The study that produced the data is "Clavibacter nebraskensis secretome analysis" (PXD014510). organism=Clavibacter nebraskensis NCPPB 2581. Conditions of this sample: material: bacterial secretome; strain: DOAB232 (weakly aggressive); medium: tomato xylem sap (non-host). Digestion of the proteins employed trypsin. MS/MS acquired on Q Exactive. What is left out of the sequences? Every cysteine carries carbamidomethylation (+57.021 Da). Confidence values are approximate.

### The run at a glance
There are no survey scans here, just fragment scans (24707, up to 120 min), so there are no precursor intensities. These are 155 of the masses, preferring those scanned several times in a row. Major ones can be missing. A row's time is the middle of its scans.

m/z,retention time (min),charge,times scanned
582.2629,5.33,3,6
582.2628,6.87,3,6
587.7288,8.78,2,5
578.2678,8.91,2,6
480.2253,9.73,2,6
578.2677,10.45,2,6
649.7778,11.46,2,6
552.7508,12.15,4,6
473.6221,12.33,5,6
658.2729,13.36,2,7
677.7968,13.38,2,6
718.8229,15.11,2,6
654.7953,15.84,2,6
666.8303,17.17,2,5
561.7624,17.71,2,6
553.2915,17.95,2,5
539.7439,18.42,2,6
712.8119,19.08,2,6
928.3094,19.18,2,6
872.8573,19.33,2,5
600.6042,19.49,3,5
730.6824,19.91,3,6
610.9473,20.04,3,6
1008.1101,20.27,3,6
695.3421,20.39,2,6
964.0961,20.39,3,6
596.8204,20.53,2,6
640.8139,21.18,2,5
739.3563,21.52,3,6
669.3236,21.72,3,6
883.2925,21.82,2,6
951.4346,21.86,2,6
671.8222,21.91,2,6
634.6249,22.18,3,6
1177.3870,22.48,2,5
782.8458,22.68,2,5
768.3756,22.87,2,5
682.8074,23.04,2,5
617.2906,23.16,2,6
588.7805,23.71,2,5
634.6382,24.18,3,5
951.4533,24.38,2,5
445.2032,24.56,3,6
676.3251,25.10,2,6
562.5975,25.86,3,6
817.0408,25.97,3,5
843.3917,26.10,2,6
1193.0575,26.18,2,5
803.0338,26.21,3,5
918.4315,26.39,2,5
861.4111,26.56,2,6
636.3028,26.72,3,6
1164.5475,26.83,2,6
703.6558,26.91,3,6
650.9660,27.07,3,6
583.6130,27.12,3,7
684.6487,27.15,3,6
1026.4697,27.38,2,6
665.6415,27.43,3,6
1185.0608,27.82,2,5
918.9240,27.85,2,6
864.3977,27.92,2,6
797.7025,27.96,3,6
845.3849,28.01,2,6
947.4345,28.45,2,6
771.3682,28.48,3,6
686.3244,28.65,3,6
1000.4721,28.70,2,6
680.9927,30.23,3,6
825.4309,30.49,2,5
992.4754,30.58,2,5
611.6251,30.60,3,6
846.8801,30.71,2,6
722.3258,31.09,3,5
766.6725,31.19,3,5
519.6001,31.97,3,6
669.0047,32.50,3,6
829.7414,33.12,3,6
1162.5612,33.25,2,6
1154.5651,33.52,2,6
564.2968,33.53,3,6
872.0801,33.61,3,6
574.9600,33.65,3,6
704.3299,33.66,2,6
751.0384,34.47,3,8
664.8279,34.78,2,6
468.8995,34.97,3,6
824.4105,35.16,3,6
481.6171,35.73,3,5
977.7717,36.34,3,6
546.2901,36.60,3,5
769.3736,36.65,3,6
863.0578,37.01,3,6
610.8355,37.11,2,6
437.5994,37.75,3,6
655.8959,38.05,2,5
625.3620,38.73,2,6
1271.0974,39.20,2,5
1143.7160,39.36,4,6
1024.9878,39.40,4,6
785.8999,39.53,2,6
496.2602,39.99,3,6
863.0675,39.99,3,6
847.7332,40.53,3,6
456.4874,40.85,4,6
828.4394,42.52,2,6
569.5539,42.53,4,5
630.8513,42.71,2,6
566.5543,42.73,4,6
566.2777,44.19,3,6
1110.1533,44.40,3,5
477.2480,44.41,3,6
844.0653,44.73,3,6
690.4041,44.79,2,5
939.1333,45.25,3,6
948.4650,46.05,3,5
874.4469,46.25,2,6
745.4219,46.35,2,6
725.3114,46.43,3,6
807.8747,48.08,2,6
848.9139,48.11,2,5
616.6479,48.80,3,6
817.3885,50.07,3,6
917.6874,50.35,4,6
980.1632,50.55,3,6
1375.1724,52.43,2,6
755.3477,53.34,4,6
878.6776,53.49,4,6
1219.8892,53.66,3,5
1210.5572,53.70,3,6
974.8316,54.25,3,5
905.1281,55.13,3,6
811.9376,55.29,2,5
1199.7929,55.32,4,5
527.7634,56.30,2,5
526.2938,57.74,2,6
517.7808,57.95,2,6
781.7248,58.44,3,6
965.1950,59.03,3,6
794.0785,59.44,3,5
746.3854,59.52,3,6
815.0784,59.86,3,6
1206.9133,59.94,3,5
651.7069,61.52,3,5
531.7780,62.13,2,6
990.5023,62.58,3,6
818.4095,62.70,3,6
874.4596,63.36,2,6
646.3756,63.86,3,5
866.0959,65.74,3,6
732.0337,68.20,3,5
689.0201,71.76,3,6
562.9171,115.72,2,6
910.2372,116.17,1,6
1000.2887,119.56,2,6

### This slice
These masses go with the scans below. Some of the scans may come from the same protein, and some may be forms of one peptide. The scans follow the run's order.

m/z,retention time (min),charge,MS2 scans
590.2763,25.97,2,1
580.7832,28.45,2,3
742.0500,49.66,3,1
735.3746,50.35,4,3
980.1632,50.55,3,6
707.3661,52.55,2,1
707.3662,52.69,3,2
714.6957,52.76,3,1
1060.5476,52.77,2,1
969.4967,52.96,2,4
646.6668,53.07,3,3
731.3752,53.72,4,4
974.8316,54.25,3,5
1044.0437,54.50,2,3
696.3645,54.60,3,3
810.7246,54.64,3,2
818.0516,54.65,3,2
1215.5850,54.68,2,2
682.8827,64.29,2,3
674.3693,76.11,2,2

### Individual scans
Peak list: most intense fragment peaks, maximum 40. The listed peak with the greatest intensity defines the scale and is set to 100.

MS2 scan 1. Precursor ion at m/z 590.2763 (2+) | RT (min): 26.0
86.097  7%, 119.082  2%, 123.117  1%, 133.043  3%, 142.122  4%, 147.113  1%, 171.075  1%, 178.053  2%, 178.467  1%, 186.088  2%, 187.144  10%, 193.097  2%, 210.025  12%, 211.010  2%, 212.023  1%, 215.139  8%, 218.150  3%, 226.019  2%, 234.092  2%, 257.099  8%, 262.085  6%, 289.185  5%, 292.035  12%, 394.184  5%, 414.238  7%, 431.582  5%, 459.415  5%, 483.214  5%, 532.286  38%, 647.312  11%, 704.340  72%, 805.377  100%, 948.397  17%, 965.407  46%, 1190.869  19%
Matched peaks:
  147.113 y1 +K
  218.150 y2 +A
  289.185 y3 +A
  532.286 y5 +GW
  647.312 y6 +D
  704.340 y7 +G
  805.377 y8 +T
  965.407 y9 +C
  483.214 y9^2
  215.139 b2 +IT
  394.184 y8-18^2
  948.397 y9-17
  187.144 a2
  234.092 TC-28 internal
  262.085 TC internal
  86.097 L/I immonium
  133.043 C(cam) immonium
Leading candidate: ITCTGDGWAAK
Probability correct: 99%
From: Endoglucanase (cel, A0AAI9EL30)

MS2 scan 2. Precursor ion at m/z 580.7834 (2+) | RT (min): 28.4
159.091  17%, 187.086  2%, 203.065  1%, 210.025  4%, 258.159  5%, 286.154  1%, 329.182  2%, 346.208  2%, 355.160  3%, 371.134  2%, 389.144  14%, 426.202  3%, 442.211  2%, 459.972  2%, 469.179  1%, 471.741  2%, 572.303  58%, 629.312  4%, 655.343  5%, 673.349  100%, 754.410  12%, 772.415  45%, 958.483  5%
Matched peaks:
  346.208 y3 +QAK
  572.303 y5 +PE
  673.349 y6 +T
  772.415 y7 +V
  203.065 b2 +SD
  389.144 b3 +W
  329.182 y3-17
  655.343 y6-18
  754.410 y7-18
  371.134 b3-18
  258.159 WV-28 internal
  286.154 WV internal
  355.160 PEQ internal
  159.091 W immonium
Leading candidate: SDWVTPEQAK
Probability correct: 99%
From: Endoglucanase (cel, A0AAI9EL30)

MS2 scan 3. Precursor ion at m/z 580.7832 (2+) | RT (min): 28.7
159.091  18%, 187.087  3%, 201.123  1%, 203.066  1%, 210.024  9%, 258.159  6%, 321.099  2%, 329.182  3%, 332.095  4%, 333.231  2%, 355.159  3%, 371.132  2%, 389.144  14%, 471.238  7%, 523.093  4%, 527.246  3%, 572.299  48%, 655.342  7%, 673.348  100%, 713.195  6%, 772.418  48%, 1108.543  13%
Same precursor as scan 2 and at about the same time. Shared peaks include scan 2's b2, b3, y5, y6 and y7.
Matched peaks:
  572.299 y5
  673.348 y6 +T
  772.418 y7 +V
  203.066 b2 +SD
  389.144 b3 +W
  201.123 y2-17
  329.182 y3-17
  655.342 y6-18
  471.238 y8-17^2
  371.132 b3-18
  355.159 PEQ internal
  159.091 W immonium
Leading candidate: SDWVTPEQAK
Probability correct: 90%
From: Endoglucanase (cel, A0AAI9EL30)

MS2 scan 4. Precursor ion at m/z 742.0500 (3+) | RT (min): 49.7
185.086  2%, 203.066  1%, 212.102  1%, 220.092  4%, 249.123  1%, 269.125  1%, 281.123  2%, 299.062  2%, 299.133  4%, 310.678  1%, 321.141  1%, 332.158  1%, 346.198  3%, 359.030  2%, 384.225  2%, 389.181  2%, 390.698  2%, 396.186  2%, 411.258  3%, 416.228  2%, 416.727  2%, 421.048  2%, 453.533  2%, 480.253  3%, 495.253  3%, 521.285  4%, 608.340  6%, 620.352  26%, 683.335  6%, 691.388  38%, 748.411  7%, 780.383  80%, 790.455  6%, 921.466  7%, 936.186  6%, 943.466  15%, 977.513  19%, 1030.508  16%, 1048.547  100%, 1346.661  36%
Matched peaks:
  220.092 y2 +SN
  321.141 y3 +T
  521.285 b5
  620.352 b6 +V
  310.678 b6^2
  691.388 b7 +A
  346.198 b7^2
  748.411 b8 +G
  977.513 b10 +TQ
  1048.547 b11 +A
  1346.661 b14 +PSN
  203.066 y2-17
  416.228 b9-18^2
  480.253 b10-18^2
  212.102 NP internal
  249.123 TF internal
  281.123 PSN-18 internal
  299.133 PSN internal
  384.225 VGLN internal
  396.186 PSNP internal
  411.258 PVLT internal
  495.253 PSNPV internal
  608.340 PSNPVL internal
Leading candidate: HVGLNVAGTQAPSNPVLTFTSN
Probability correct: 90%
From: Endoglucanase (cel, A0AAI9EL30)

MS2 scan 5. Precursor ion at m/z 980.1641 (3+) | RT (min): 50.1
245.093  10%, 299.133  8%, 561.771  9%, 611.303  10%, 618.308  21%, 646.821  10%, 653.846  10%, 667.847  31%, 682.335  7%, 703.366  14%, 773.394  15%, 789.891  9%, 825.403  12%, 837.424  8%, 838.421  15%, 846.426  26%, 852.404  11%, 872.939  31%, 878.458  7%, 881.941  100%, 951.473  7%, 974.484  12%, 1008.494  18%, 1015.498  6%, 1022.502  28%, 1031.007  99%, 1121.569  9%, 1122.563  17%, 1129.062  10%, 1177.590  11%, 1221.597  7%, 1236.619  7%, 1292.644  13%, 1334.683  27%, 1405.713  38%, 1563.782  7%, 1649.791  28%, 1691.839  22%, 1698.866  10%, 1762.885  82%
Against scan 4, the neutral mass is about 714.34 Da heavier. Moved by the same mass, divided by the ion's charge: that scan's b6 to 1334.683 (b13 here), b6^2 to 667.847 (b13^2 here), b7 to 1405.713 (b14 here), b7^2 to 703.366 (b14^2 here), b10 to 1691.839 (b17 here).
Matched peaks:
  682.335 y6
  878.458 y8 +PV
  1236.619 y24^2
  852.404 b8
  951.473 b9 +V
  1008.494 b10 +G
  1121.569 b11 +L
  618.308 b12^2 +N
  1334.683 b13 +V
  667.847 b13^2
  1405.713 b14 +A
  703.366 b14^2
  1563.782 b16 +GT
  1691.839 b17 +Q
  846.426 b17^2
  1762.885 b18 +A
  881.941 b18^2
  1031.007 b21^2 +PSN
  1129.062 b23^2 +PV
  1177.590 y23-17^2
  773.394 b16-18^2
  837.424 b17-18^2
  872.939 b18-18^2
  1022.502 b21-17^2
  974.484 parent-17^3
  299.133 PSN internal
Leading candidate: IPAGQTM(ox)HVGLNVAGTQAPSNPVLTFTSN
Probability correct: 90%
From: Endoglucanase (cel, A0AAI9EL30)

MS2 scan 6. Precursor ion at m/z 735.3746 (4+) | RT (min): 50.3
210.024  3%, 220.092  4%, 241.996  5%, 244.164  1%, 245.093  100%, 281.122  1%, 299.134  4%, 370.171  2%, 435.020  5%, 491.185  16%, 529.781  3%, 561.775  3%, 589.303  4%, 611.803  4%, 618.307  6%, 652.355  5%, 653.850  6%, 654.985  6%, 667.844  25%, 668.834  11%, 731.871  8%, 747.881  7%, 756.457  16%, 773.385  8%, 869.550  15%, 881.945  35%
Same neutral mass as scan 5, in a different charge state and at about the same time. Recurring here: scan 5's b12^2, b13^2 and b18^2.
Matched peaks:
  220.092 y2 +SN
  618.307 b12^2
  667.844 b13^2 +V
  731.871 b15^2 +AG
  881.945 b18^2 +TQA
  773.385 b16-18^2
  281.122 PSN-18 internal
  299.134 PSN internal
  370.171 APSN internal
Leading candidate: IPAGQTM(ox)HVGLNVAGTQAPSNPVLTFTSN
Probability correct: 60%
Alternative assignments: something else [40%]
From: Endoglucanase (cel, A0AAI9EL30), if the peptide is right

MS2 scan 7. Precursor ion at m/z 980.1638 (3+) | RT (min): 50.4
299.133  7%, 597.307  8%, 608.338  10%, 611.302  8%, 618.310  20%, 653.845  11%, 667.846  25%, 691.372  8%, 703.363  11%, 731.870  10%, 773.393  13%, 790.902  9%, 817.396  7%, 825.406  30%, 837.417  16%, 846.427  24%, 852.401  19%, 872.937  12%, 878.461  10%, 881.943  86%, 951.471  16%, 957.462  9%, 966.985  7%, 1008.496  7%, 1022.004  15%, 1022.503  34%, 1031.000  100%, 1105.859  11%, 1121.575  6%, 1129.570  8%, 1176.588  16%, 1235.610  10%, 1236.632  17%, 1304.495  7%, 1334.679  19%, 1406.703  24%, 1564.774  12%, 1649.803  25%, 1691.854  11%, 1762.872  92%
Same precursor as scan 5 and at about the same time. The peaks in common include scan 5's b14^2, b17, b17^2, b18, b18^2, b21^2, y8 and y24^2.
Matched peaks:
  878.461 y8
  1176.588 y11 +PSN
  1236.632 y24^2
  852.401 b8
  951.471 b9 +V
  1008.496 b10 +G
  1121.575 b11 +L
  1235.610 b12 +N
  618.310 b12^2
  1334.679 b13 +V
  667.846 b13^2
  703.363 b14^2 +A
  731.870 b15^2 +G
  1691.854 b17 +TQ
  846.427 b17^2
  1762.872 b18 +A
  881.943 b18^2
  1031.000 b21^2 +PSN
  773.393 b16-18^2
  837.417 b17-18^2
  872.937 b18-18^2
  1022.004 b21-18^2
  1022.503 b21-17^2
  299.133 PSN internal
  608.338 PSNPVL internal
Leading candidate: IPAGQTM(ox)HVGLNVAGTQAPSNPVLTFTSN
Probability correct: 90%
From: Endoglucanase (cel, A0AAI9EL30)

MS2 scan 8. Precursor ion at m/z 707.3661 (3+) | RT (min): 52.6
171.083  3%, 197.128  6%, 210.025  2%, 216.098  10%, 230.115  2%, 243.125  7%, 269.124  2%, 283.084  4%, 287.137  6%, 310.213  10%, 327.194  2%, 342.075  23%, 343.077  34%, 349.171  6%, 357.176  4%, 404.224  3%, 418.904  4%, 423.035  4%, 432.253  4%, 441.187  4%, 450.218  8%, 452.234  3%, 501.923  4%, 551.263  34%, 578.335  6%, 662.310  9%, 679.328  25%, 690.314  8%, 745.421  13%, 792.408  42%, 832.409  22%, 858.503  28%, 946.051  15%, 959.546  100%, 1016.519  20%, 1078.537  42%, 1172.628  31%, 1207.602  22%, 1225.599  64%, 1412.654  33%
Matched peaks:
  349.171 y3 +SDK
  450.218 y4 +T
  551.263 y5 +T
  679.328 y6 +Q
  792.408 y7 +L
  1078.537 y10 +GTQ
  1225.599 y11 +F
  216.098 b2 +NT
  287.137 b3 +A
  1207.602 y11-18
  269.124 b3-18
  578.335 b6-18
  197.128 PV internal
  230.115 TQ internal
  310.213 PVL internal
Leading candidate: NTAPVLLGEFGTQLQTTSDK
Probability correct: 90%
From: Endoglucanase (cel, A0AAI9EL30)
Probably co-isolated: LENVTLDLLGTAR/2 at m/z 707.90, with b3 357.176, y4 404.224, y7 745.421, y8 858.503, y9 959.546

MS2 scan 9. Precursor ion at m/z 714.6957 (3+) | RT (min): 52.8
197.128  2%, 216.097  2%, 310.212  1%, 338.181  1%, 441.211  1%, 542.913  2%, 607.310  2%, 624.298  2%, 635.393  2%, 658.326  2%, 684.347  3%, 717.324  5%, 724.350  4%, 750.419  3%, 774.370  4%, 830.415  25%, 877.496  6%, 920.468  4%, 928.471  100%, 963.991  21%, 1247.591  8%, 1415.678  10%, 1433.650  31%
Matched peaks:
  1247.591 y11
  624.298 y11^2
  1433.650 y13 +GE
  717.324 y13^2
  830.415 y15^2 +LL
  928.471 y17^2 +PV
  963.991 y18^2 +A
  216.097 b2 +NT
  197.128 PV internal
  310.212 PVL internal
Leading candidate: NTAPVLLGEFGTQLQTTSDK with a sodium ion in place of a proton (+21.982 Da); the site is not settled
Probability correct: 40%
Alternative assignments: something else [60%]
From: Endoglucanase (cel, A0AAI9EL30), if the peptide is right

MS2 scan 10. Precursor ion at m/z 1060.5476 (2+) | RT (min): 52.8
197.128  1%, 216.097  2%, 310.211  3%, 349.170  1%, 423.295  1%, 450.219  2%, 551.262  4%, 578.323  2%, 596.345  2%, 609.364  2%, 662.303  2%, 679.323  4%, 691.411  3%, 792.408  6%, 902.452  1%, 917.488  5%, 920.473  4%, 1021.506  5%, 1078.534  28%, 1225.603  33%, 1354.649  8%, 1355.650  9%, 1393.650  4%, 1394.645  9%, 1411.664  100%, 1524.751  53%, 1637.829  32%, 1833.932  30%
The same neutral mass as scan 8, in a different charge state and at about the same time. Recurring here: that scan's b2, y3, y4, y5, y6, y7, y10 and y11.
Matched peaks:
  349.170 y3 +SDK
  450.219 y4 +T
  551.262 y5 +T
  679.323 y6 +Q
  792.408 y7 +L
  920.473 y8 +Q
  1021.506 y9 +T
  1078.534 y10 +G
  1225.603 y11 +F
  1354.649 y12 +E
  1411.664 y13 +G
  1524.751 y14 +L
  1637.829 y15 +L
  917.488 y17^2 +PV
  216.097 b2 +NT
  662.303 y6-17
  902.452 y8-18
  1393.650 y13-18
  1394.645 y13-17
  578.323 b6-18
  691.411 b7-18
  197.128 PV internal
  310.211 PVL internal
  423.295 PVLL internal
  1355.650 y12 isotope
Leading candidate: NTAPVLLGEFGTQLQTTSDK
Probability correct: 99%
From: Endoglucanase (cel, A0AAI9EL30)

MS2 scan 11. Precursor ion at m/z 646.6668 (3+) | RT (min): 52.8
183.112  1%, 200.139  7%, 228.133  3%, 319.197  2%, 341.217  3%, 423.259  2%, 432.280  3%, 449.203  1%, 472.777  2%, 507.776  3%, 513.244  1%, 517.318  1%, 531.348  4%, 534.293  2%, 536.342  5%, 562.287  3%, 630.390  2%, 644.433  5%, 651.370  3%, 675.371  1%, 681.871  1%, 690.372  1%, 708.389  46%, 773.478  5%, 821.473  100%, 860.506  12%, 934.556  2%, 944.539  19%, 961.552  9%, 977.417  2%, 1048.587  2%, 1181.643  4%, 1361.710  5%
Matched peaks:
  319.197 y3 +TAK
  432.280 y4 +I
  531.348 y5 +V
  644.433 y6 +L
  773.478 y7 +E
  860.506 y8 +S
  961.552 y9 +T
  1181.643 y11 +GY
  690.372 y13^2 +PT
  200.139 y2-18
Leading candidate: LDGSWPTGYTSELVITAK
Probability correct: 99%
From: Endoglucanase (cel, A0AAI9EL30)

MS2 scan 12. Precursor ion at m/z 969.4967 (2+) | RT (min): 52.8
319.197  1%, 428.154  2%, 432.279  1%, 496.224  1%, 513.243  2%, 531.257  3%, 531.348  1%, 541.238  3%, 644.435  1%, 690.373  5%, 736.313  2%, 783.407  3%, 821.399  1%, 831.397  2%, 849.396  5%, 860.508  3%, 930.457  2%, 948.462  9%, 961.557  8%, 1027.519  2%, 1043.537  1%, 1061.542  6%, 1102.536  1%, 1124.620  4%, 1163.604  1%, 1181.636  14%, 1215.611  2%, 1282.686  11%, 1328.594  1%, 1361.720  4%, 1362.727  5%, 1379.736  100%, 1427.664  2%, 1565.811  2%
Same neutral mass as scan 11, at another charge and at about the same time. Shared peaks include scan 11's y3, y4, y5, y6, y8, y9, y11 and y13^2.
Matched peaks:
  319.197 y3 +TAK
  432.279 y4 +I
  531.348 y5 +V
  644.435 y6 +L
  860.508 y8 +SE
  961.557 y9 +T
  1124.620 y10 +Y
  1181.636 y11 +G
  1282.686 y12 +T
  1379.736 y13 +P
  690.373 y13^2
  1565.811 y14 +W
  783.407 y14^2
  1361.720 y13-18
  1362.727 y13-17
  541.238 b5-18
Leading candidate: LDGSWPTGYTSELVITAK
Probability correct: 99%
From: Endoglucanase (cel, A0AAI9EL30)

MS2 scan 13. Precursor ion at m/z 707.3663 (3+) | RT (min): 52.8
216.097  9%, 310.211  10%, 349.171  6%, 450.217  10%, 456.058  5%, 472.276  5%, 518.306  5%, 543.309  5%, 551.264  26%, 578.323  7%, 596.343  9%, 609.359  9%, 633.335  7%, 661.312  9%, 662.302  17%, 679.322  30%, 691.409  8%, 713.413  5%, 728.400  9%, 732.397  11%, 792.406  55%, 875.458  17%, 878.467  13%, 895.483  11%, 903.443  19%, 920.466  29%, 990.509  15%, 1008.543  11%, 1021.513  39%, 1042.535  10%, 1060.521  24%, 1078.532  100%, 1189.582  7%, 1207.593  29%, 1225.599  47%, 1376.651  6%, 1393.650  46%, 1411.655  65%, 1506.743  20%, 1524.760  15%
Same precursor as scan 8 and at about the same time. Recurring here: scan 8's b2, y3, y4, y5, y6, y7, y10 and y11.
Matched peaks:
  349.171 y3 +SDK
  450.217 y4 +T
  551.264 y5 +T
  679.322 y6 +Q
  792.406 y7 +L
  920.466 y8 +Q
  1021.513 y9 +T
  1078.532 y10 +G
  1225.599 y11 +F
  1411.655 y13 +GE
  1524.760 y14 +L
  216.097 b2 +NT
  596.343 b6
  895.483 b9 +LGE
  661.312 y6-18
  662.302 y6-17
  903.443 y8-17
  1060.521 y10-18
  1207.593 y11-18
  1393.650 y13-18
  1506.743 y14-18
  578.323 b6-18
  691.409 b7-18
  310.211 PVL internal
  609.359 PVLLGE internal
Leading candidate: NTAPVLLGEFGTQLQTTSDK
Probability correct: 99%
From: Endoglucanase (cel, A0AAI9EL30)

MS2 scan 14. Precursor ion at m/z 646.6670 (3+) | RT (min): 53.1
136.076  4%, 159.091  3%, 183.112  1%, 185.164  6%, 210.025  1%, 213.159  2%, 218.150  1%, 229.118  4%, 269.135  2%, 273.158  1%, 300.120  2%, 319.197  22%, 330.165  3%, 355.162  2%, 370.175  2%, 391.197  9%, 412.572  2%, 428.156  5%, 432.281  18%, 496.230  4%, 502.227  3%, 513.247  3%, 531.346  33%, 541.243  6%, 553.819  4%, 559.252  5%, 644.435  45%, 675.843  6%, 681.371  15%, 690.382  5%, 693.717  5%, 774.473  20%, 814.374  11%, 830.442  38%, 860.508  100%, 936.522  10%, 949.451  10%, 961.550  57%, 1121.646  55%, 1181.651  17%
Same neutral mass as scan 12, at another charge and at about the same time. Recurring here: that scan's y3, y4, y5, y6, y8, y9, y11 and y13^2.
Matched peaks:
  218.150 y2 +AK
  319.197 y3 +T
  432.281 y4 +I
  531.346 y5 +V
  644.435 y6 +L
  860.508 y8 +SE
  961.550 y9 +T
  1181.651 y11 +GY
  690.382 y13^2 +PT
  229.118 b2 +LD
  559.252 b5 +GSW
  814.374 b8 +PTG
  681.371 y13-18^2
  355.162 b4-18
  541.243 b5-18
  185.164 LV-28 internal
  213.159 LV internal
  330.165 SEL internal
  136.076 Y immonium
  159.091 W immonium
Leading candidate: LDGSWPTGYTSELVITAK
Probability correct: 99%
From: Endoglucanase (cel, A0AAI9EL30)

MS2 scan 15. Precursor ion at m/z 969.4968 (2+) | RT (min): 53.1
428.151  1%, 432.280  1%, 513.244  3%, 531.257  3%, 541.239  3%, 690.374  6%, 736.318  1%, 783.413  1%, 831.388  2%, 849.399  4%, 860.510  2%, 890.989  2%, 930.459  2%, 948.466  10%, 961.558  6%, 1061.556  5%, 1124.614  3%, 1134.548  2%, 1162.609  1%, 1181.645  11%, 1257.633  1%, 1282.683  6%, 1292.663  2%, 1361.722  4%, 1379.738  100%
The same neutral mass as scan 14, at another charge and at about the same time. Recurring here: scan 14's y4, y8, y9, y11 and y13^2.
Matched peaks:
  432.280 y4
  860.510 y8
  961.558 y9 +T
  1124.614 y10 +Y
  1181.645 y11 +G
  1282.683 y12 +T
  1379.738 y13 +P
  690.374 y13^2
  783.413 y14^2 +W
  1361.722 y13-18
  541.239 b5-18
Leading candidate: LDGSWPTGYTSELVITAK
Probability correct: 90%
From: Endoglucanase (cel, A0AAI9EL30)

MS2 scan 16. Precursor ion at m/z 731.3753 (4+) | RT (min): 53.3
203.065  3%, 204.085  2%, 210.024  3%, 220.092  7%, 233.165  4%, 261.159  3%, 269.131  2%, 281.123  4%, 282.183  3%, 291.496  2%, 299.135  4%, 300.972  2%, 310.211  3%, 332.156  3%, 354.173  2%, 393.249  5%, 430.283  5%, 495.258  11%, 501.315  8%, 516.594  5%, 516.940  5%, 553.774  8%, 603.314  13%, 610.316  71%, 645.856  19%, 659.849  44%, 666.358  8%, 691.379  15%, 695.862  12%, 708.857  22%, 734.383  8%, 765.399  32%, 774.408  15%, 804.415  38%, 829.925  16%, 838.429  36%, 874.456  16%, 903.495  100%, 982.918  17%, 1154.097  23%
Against scan 7, this peptide measures about 16.00 Da lighter. Moved by the same mass, divided by the ion's charge: that scan's b12^2 to 610.316, b13^2 to 659.849, b17^2 to 838.429.
Matched peaks:
  220.092 y2 +SN
  282.183 b3 +IPA
  610.316 b12^2
  659.849 b13^2 +V
  774.408 b16^2 +AGT
  838.429 b17^2 +Q
  203.065 y2-17
  765.399 b16-18^2
  829.925 b17-17^2
  281.123 PSN-18 internal
  299.135 PSN internal
  310.211 PVL internal
  495.258 PSNPV internal
Leading candidate: IPAGQTMHVGLNVAGTQAPSNPVLTFTSN
Probability correct: 60%
Alternative assignments: something else [40%]
From: Endoglucanase (cel, A0AAI9EL30), if the peptide is right

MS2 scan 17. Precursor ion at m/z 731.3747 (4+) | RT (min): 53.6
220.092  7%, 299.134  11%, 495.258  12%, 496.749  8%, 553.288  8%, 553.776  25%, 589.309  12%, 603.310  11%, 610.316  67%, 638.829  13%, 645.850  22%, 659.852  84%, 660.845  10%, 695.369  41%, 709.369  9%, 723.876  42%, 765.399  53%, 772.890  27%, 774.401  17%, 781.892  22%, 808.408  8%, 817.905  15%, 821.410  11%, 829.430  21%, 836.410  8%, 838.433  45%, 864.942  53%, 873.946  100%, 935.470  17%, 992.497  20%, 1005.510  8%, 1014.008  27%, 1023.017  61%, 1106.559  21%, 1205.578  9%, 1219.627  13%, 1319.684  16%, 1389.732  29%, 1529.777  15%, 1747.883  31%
Relative to scan 7, this peptide measures about 16.00 Da lighter. Shifted by that mass, divided by the ion's charge: that scan's b8 to 836.410, b9 to 935.470, b10 to 992.497, b12 to 1219.627, b12^2 to 610.316.
Matched peaks:
  220.092 y2 +SN
  836.410 b8
  935.470 b9 +V
  992.497 b10 +G
  496.749 b10^2
  553.288 b11^2 +L
  1219.627 b12 +N
  610.316 b12^2
  659.852 b13^2 +V
  1389.732 b14 +A
  695.369 b14^2
  723.876 b15^2 +G
  774.401 b16^2 +T
  838.433 b17^2 +Q
  873.946 b18^2 +A
  1023.017 b21^2 +PSN
  1529.777 b16-18
  765.399 b16-18^2
  829.430 b17-18^2
  864.942 b18-18^2
  1014.008 b21-18^2
  808.408 a8
  299.134 PSN internal
  495.258 PSNPV internal
Leading candidate: IPAGQTMHVGLNVAGTQAPSNPVLTFTSN
Probability correct: 90%
From: Endoglucanase (cel, A0AAI9EL30)

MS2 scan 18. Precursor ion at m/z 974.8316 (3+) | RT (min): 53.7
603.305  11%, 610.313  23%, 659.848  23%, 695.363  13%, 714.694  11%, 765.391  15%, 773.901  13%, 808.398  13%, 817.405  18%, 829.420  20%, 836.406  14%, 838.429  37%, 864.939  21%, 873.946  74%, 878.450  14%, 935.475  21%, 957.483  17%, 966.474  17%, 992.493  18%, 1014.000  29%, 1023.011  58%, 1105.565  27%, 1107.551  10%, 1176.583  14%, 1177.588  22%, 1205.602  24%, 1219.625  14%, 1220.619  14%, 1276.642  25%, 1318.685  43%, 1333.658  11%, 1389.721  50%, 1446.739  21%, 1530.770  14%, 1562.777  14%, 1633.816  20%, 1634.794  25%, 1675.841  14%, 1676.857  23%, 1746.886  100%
Same neutral mass as scan 17, in a different charge state and at about the same time. Shared peaks include that scan's b12, b12^2, b13^2, b14, b14^2, b17^2, b18^2 and b21^2.
Matched peaks:
  878.450 y8
  1176.583 y11 +PSN
  836.406 b8
  935.475 b9 +V
  992.493 b10 +G
  1105.565 b11 +L
  1219.625 b12 +N
  610.313 b12^2
  1318.685 b13 +V
  659.848 b13^2
  1389.721 b14 +A
  695.363 b14^2
  1446.739 b15 +G
  1675.841 b17 +TQ
  838.429 b17^2
  1746.886 b18 +A
  873.946 b18^2
  1023.011 b21^2 +PSN
  1530.770 b16-17
  765.391 b16-18^2
  829.420 b17-18^2
  864.939 b18-18^2
  957.483 b20-17^2
  1014.000 b21-18^2
  1220.619 b12 isotope
  1676.857 b17 isotope
Leading candidate: IPAGQTMHVGLNVAGTQAPSNPVLTFTSN
Probability correct: 90%
From: Endoglucanase (cel, A0AAI9EL30)

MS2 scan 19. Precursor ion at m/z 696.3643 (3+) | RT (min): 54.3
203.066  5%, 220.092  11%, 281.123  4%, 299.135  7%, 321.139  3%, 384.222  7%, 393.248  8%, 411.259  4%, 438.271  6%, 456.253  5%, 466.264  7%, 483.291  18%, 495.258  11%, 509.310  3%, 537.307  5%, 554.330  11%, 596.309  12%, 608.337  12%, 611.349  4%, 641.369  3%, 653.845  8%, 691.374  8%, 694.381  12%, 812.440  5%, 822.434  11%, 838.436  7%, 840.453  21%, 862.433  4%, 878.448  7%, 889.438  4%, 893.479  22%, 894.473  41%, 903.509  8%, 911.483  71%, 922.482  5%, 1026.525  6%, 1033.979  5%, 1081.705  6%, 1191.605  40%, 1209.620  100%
Relative to scan 4, this peptide measures about 137.06 Da lighter. Recurring here: scan 4's y2 and y3. Shifted by that mass: that scan's b5 to 384.222 (b4 here), b6 to 483.291 (b5 here), b7 to 554.330 (b6 here), b8 to 611.349 (b7 here), b10 to 840.453 (b9 here).
Matched peaks:
  220.092 y2 +SN
  321.139 y3 +T
  384.222 b4
  483.291 b5 +V
  554.330 b6 +A
  611.349 b7 +G
  840.453 b9 +TQ
  911.483 b10 +A
  1209.620 b13 +PSN
  203.066 y2-17
  466.264 b5-17
  694.381 b8-18
  893.479 b10-18
  1191.605 b13-18
  281.123 PSN-18 internal
  299.135 PSN internal
  411.259 PVLT internal
  495.258 PSNPV internal
  608.337 PSNPVL internal
Leading candidate: VGLNVAGTQAPSNPVLTFTSN
Probability correct: 90%
From: Endoglucanase (cel, A0AAI9EL30)

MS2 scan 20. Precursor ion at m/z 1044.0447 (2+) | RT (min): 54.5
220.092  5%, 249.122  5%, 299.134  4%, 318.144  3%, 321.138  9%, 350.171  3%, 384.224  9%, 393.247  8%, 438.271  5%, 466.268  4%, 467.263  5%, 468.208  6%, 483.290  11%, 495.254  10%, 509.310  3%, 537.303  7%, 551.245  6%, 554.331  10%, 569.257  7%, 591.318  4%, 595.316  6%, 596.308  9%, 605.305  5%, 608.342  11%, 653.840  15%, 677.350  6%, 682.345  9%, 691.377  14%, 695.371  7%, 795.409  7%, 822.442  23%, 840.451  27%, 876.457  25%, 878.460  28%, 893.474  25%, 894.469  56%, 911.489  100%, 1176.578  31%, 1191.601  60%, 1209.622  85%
The same neutral mass as scan 19, in a different charge state and at about the same time. Recurring here: scan 19's b4, b5, b6, b9, b10, b13, y2 and y3.
Matched peaks:
  220.092 y2 +SN
  321.138 y3 +T
  468.208 y4 +F
  569.257 y5 +T
  682.345 y6 +L
  878.460 y8 +PV
  1176.578 y11 +PSN
  384.224 b4
  483.290 b5 +V
  554.331 b6 +A
  840.451 b9 +GTQ
  911.489 b10 +A
  1209.622 b13 +PSN
  551.245 y5-18
  466.268 b5-17
  537.303 b6-17
  695.371 b8-17
  822.442 b9-18
  893.474 b10-18
  894.469 b10-17
  1191.601 b13-18
  249.122 TF internal
  299.134 PSN internal
  350.171 TFT internal
  495.254 PSNPV internal
  608.342 PSNPVL internal
Leading candidate: VGLNVAGTQAPSNPVLTFTSN
Probability correct: 99%
From: Endoglucanase (cel, A0AAI9EL30)

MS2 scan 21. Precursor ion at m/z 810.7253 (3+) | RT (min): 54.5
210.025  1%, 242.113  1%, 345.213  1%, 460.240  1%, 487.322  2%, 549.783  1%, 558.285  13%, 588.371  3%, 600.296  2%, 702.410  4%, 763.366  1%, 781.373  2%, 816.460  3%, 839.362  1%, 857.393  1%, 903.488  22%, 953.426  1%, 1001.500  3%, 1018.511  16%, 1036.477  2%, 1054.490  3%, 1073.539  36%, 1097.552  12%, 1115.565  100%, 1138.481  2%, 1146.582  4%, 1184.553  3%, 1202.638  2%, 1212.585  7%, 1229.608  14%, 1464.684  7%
Matched peaks:
  487.322 y5
  588.371 y6 +T
  702.410 y7 +N
  816.460 y8 +N
  903.488 y9 +S
  1018.511 y10 +D
  1115.565 y11 +P
  558.285 y11^2
  1229.608 y12 +N
  460.240 b5
  781.373 b8 +SAY
  1054.490 b10 +WS
  1001.500 y10-17
  1097.552 y11-18
  1212.585 y12-17
  242.113 b3-18
  600.296 b7-18
  763.366 b8-18
  1036.477 b10-18
Leading candidate: TTGISSAYWSFNPDSNNTGGLLK
Probability correct: 99%
From: Endoglucanase (cel, A0AAI9EL30)

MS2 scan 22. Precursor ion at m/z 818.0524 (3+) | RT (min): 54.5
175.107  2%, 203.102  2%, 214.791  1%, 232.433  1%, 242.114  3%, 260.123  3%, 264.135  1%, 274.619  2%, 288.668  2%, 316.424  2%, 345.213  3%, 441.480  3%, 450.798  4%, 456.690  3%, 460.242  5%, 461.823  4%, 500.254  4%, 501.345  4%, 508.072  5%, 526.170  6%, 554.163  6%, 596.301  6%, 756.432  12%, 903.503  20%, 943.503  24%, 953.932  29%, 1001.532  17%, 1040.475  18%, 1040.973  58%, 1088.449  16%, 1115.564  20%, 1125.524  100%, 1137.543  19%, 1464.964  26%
Matched peaks:
  903.503 y9
  1137.543 y11 +PD(na)
  1040.475 y19^2
  1125.524 y21^2 +GI
  203.102 b2 +TT
  260.123 b3 +G
  460.242 b5 +IS
  242.114 b3-18
  175.107 a2
Leading candidate: TTGISSAYWSFNPDSNNTGGLLK with a sodium ion in place of a proton (+21.982 Da) (unlocalised)
Probability correct: 40%
Alternative assignments: something else [60%]
From: Endoglucanase (cel, A0AAI9EL30), if the peptide is right

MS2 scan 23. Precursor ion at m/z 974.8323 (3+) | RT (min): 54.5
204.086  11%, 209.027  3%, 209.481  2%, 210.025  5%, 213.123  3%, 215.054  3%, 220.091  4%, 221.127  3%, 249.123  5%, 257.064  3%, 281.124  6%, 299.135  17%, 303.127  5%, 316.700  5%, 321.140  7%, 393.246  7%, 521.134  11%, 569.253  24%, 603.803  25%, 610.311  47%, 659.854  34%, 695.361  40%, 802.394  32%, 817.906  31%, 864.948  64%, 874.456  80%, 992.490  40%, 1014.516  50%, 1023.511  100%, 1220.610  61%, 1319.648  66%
The same precursor as scan 18. Recurring here: that scan's b10, b12^2, b13^2 and b14^2.
Matched peaks:
  220.091 y2 +SN
  321.140 y3 +T
  569.253 y5 +TF
  992.490 b10
  610.311 b12^2 +LN
  659.854 b13^2 +V
  695.361 b14^2 +A
  303.127 y3-18
  864.948 b18-18^2
  281.124 PSN-18 internal
  299.135 PSN internal
Leading candidate: IPAGQTMHVGLNVAGTQAPSNPVLTFTSN
Probability correct: 90%
From: Endoglucanase (cel, A0AAI9EL30)

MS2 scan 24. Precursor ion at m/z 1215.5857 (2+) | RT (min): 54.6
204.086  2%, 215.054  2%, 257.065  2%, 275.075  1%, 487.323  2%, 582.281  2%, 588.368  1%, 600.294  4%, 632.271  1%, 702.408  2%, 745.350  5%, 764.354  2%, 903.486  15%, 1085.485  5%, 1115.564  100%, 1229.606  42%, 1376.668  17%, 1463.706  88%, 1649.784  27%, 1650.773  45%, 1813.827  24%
Same neutral mass as scan 21, at another charge and at about the same time. The peaks in common include scan 21's y5, y6, y7, y9, y11 and y12.
Matched peaks:
  487.323 y5
  588.368 y6 +T
  702.408 y7 +N
  903.486 y9 +SN
  1115.564 y11 +PD
  1229.606 y12 +N
  1376.668 y13 +F
  1463.706 y14 +S
  1649.784 y15 +W
  600.294 b7-18
Leading candidate: TTGISSAYWSFNPDSNNTGGLLK
Probability correct: 90%
From: Endoglucanase (cel, A0AAI9EL30)

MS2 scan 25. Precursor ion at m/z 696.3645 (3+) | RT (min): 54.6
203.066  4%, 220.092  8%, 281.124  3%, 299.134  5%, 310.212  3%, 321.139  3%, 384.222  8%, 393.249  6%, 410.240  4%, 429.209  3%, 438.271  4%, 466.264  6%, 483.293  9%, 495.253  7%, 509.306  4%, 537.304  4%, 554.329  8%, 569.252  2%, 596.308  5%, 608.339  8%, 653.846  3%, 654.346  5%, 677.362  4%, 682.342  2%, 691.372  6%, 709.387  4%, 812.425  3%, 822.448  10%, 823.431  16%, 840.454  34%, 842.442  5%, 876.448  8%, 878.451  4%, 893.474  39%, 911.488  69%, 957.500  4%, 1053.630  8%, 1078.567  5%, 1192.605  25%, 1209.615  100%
Same precursor as scan 19 and at about the same time. Recurring here: that scan's b4, b5, b6, b9, b10, b13, y2 and y3.
Matched peaks:
  220.092 y2 +SN
  321.139 y3 +T
  569.252 y5 +TF
  682.342 y6 +L
  878.451 y8 +PV
  384.222 b4
  483.293 b5 +V
  554.329 b6 +A
  840.454 b9 +GTQ
  911.488 b10 +A
  1209.615 b13 +PSN
  203.066 y2-17
  466.264 b5-17
  537.304 b6-17
  822.448 b9-18
  823.431 b9-17
  893.474 b10-18
  1192.605 b13-17
  281.124 PSN-18 internal
  299.134 PSN internal
  310.212 PVL internal
  495.253 PSNPV internal
  608.339 PSNPVL internal
Leading candidate: VGLNVAGTQAPSNPVLTFTSN
Probability correct: 99%
From: Endoglucanase (cel, A0AAI9EL30)

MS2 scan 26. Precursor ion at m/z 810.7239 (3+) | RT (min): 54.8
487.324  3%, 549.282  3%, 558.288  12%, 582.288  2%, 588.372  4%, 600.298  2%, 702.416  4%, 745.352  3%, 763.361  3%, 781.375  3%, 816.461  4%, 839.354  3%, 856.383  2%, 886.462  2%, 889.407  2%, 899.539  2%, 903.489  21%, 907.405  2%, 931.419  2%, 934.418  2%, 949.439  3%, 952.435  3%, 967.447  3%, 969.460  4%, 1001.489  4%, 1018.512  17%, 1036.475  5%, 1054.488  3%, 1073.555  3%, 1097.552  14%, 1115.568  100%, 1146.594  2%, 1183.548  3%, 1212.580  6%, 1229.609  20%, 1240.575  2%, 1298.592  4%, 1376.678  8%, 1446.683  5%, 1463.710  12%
Same precursor as scan 21 and at about the same time. Recurring here: that scan's y6, y7, y8, y9, y10, y11, y11^2 and y12.
Matched peaks:
  487.324 y5
  588.372 y6 +T
  702.416 y7 +N
  816.461 y8 +N
  903.489 y9 +S
  1018.512 y10 +D
  1115.568 y11 +P
  558.288 y11^2
  1229.609 y12 +N
  1376.678 y13 +F
  1463.710 y14 +S
  781.375 b8
  967.447 b9 +W
  1054.488 b10 +S
  886.462 y9-17
  1001.489 y10-17
  1097.552 y11-18
  549.282 y11-18^2
  1212.580 y12-17
  1446.683 y14-17
  600.298 b7-18
  763.361 b8-18
  949.439 b9-18
  1036.475 b10-18
  1183.548 b11-18
Leading candidate: TTGISSAYWSFNPDSNNTGGLLK
Probability correct: 99%
From: Endoglucanase (cel, A0AAI9EL30)

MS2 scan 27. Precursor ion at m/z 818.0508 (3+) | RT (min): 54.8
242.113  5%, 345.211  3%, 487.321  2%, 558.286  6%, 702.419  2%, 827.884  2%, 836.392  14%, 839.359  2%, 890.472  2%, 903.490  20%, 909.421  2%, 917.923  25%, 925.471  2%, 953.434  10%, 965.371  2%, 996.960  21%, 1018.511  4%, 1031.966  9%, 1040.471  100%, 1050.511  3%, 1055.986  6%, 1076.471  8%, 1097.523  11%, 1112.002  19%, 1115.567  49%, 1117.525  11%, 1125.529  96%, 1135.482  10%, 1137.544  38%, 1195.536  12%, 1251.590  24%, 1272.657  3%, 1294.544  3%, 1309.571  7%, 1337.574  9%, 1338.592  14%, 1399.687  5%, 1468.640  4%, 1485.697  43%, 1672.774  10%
Matched peaks: -
Leading candidate: no reliable match

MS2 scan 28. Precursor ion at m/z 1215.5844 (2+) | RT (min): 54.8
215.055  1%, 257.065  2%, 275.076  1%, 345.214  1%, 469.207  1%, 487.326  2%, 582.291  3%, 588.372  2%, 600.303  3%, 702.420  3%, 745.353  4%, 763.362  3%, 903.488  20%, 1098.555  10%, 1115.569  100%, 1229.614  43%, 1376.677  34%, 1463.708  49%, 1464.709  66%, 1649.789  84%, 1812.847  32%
Same neutral mass as scan 21, at another charge and at about the same time. Shared peaks include scan 21's y5, y6, y7, y9, y11 and y12.
Matched peaks:
  487.326 y5
  588.372 y6 +T
  702.420 y7 +N
  903.488 y9 +SN
  1115.569 y11 +PD
  1229.614 y12 +N
  1376.677 y13 +F
  1463.708 y14 +S
  1649.789 y15 +W
  1812.847 y16 +Y
  1098.555 y11-17
  600.303 b7-18
  763.362 b8-18
  1464.709 y14 isotope
Leading candidate: TTGISSAYWSFNPDSNNTGGLLK
Probability correct: 90%
From: Endoglucanase (cel, A0AAI9EL30)

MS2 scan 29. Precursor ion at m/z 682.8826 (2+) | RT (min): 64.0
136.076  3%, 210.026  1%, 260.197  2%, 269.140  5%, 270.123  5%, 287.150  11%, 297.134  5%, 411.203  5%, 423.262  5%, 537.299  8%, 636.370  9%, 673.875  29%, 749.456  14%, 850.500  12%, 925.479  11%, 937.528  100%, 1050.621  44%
Matched peaks:
  260.197 y2 +LK
  423.262 y3 +Y
  537.299 y4 +N
  636.370 y5 +V
  749.456 y6 +L
  850.500 y7 +T
  937.528 y8 +S
  1050.621 y9 +L
  297.134 b2-18
  411.203 b3-17
  925.479 b8-17
  287.150 a2
  673.875 parent-18^2
  136.076 Y immonium
Leading candidate: QWLSTLVNYLK
Probability correct: 99%
From: Endoglucanase (cel, A0AAI9EL30)

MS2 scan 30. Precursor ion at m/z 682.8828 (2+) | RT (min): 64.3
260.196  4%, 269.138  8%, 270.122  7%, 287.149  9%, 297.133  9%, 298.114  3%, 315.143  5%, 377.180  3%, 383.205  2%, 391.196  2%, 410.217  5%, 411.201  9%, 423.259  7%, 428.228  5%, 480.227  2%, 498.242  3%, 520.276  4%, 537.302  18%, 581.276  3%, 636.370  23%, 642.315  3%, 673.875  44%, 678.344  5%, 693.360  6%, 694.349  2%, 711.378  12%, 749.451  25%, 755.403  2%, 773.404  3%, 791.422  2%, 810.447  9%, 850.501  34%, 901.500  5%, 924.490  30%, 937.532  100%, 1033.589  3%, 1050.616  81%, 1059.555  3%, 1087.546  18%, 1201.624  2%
Same precursor as scan 29 and at about the same time. Recurring here: that scan's y2, y3, y4, y5, y6, y7, y8 and y9.
Matched peaks:
  260.196 y2 +LK
  423.259 y3 +Y
  537.302 y4 +N
  636.370 y5 +V
  749.451 y6 +L
  850.501 y7 +T
  937.532 y8 +S
  1050.616 y9 +L
  315.143 b2 +QW
  428.228 b3 +L
  520.276 y4-17
  1033.589 y9-17
  297.133 b2-18
  298.114 b2-17
  410.217 b3-18
  411.201 b3-17
  711.378 b6-18
  810.447 b7-18
  924.490 b8-18
  1087.546 b9-18
  1201.624 b10-17
  287.149 a2
  673.875 parent-18^2
  377.180 VNY internal
  391.196 NYL internal
Leading candidate: QWLSTLVNYLK
Probability correct: 99%
From: Endoglucanase (cel, A0AAI9EL30)

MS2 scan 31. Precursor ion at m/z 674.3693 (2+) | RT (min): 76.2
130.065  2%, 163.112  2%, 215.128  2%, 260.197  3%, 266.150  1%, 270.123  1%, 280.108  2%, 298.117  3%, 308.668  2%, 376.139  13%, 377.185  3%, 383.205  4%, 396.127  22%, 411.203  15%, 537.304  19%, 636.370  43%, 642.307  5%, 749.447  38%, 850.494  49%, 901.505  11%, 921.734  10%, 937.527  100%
Relative to scan 29, the neutral mass is about 17.03 Da lighter. Recurring here: scan 29's y2, y4, y5, y6, y7 and y8.
Matched peaks:
  260.197 y2 +LK
  537.304 y4 +NY
  636.370 y5 +V
  749.447 y6 +L
  850.494 y7 +T
  937.527 y8 +S
  298.117 b2 +(pyro)-QW
  411.203 b3 +L
  280.108 b2-18
  270.123 a2
  383.205 a3
Leading candidate: (pyro)-QWLSTLVNYLK
Probability correct: 99%
From: Endoglucanase (cel, A0AAI9EL30)

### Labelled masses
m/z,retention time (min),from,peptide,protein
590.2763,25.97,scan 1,ITCTGDGWAAK,cel
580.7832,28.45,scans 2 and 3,SDWVTPEQAK,cel
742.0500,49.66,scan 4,HVGLNVAGTQAPSNPVLTFTSN,cel
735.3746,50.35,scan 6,IPAGQTM(ox)HVGLNVAGTQAPSNPVLTFTSN (uncertain),"cel, if the peptide is right"
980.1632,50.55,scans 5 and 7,IPAGQTM(ox)HVGLNVAGTQAPSNPVLTFTSN,cel
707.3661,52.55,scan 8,NTAPVLLGEFGTQLQTTSDK,cel
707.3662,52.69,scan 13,NTAPVLLGEFGTQLQTTSDK,cel
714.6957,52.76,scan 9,NTAPVLLGEFGTQLQTTSDK with a sodium ion in place of a proton (+21.982 Da) (unlocalised) (only a guess),"cel, if the peptide is right"
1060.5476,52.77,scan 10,NTAPVLLGEFGTQLQTTSDK,cel
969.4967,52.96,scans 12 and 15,LDGSWPTGYTSELVITAK,cel
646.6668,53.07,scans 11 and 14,LDGSWPTGYTSELVITAK,cel
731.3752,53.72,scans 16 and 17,IPAGQTMHVGLNVAGTQAPSNPVLTFTSN,cel
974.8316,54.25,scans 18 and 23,IPAGQTMHVGLNVAGTQAPSNPVLTFTSN,cel
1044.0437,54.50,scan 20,VGLNVAGTQAPSNPVLTFTSN,cel
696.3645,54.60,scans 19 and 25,VGLNVAGTQAPSNPVLTFTSN,cel
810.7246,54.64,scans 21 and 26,TTGISSAYWSFNPDSNNTGGLLK,cel
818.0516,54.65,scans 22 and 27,TTGISSAYWSFNPDSNNTGGLLK with a sodium ion in place of a proton (+21.982 Da) (unlocalised) (only a guess),"cel, if the peptide is right"
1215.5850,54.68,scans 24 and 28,TTGISSAYWSFNPDSNNTGGLLK,cel
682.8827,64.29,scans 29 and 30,QWLSTLVNYLK,cel
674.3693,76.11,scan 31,(pyro)-QWLSTLVNYLK,cel

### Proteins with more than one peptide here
- Scans 1, 2, 3, 4, 5, 7, 8, 10, 11, 12, 13, 14, 15, 17, 18, 19, 20, 21, 23, 24, 25, 26, 28, 29, 30 and 31: 9 peptides of Endoglucanase (cel, A0AAI9EL30). These scans cover residues 313-376, 455-472 and 505-544 of its 544 residues. Scans 6, 9, 16 and 22 may belong here too.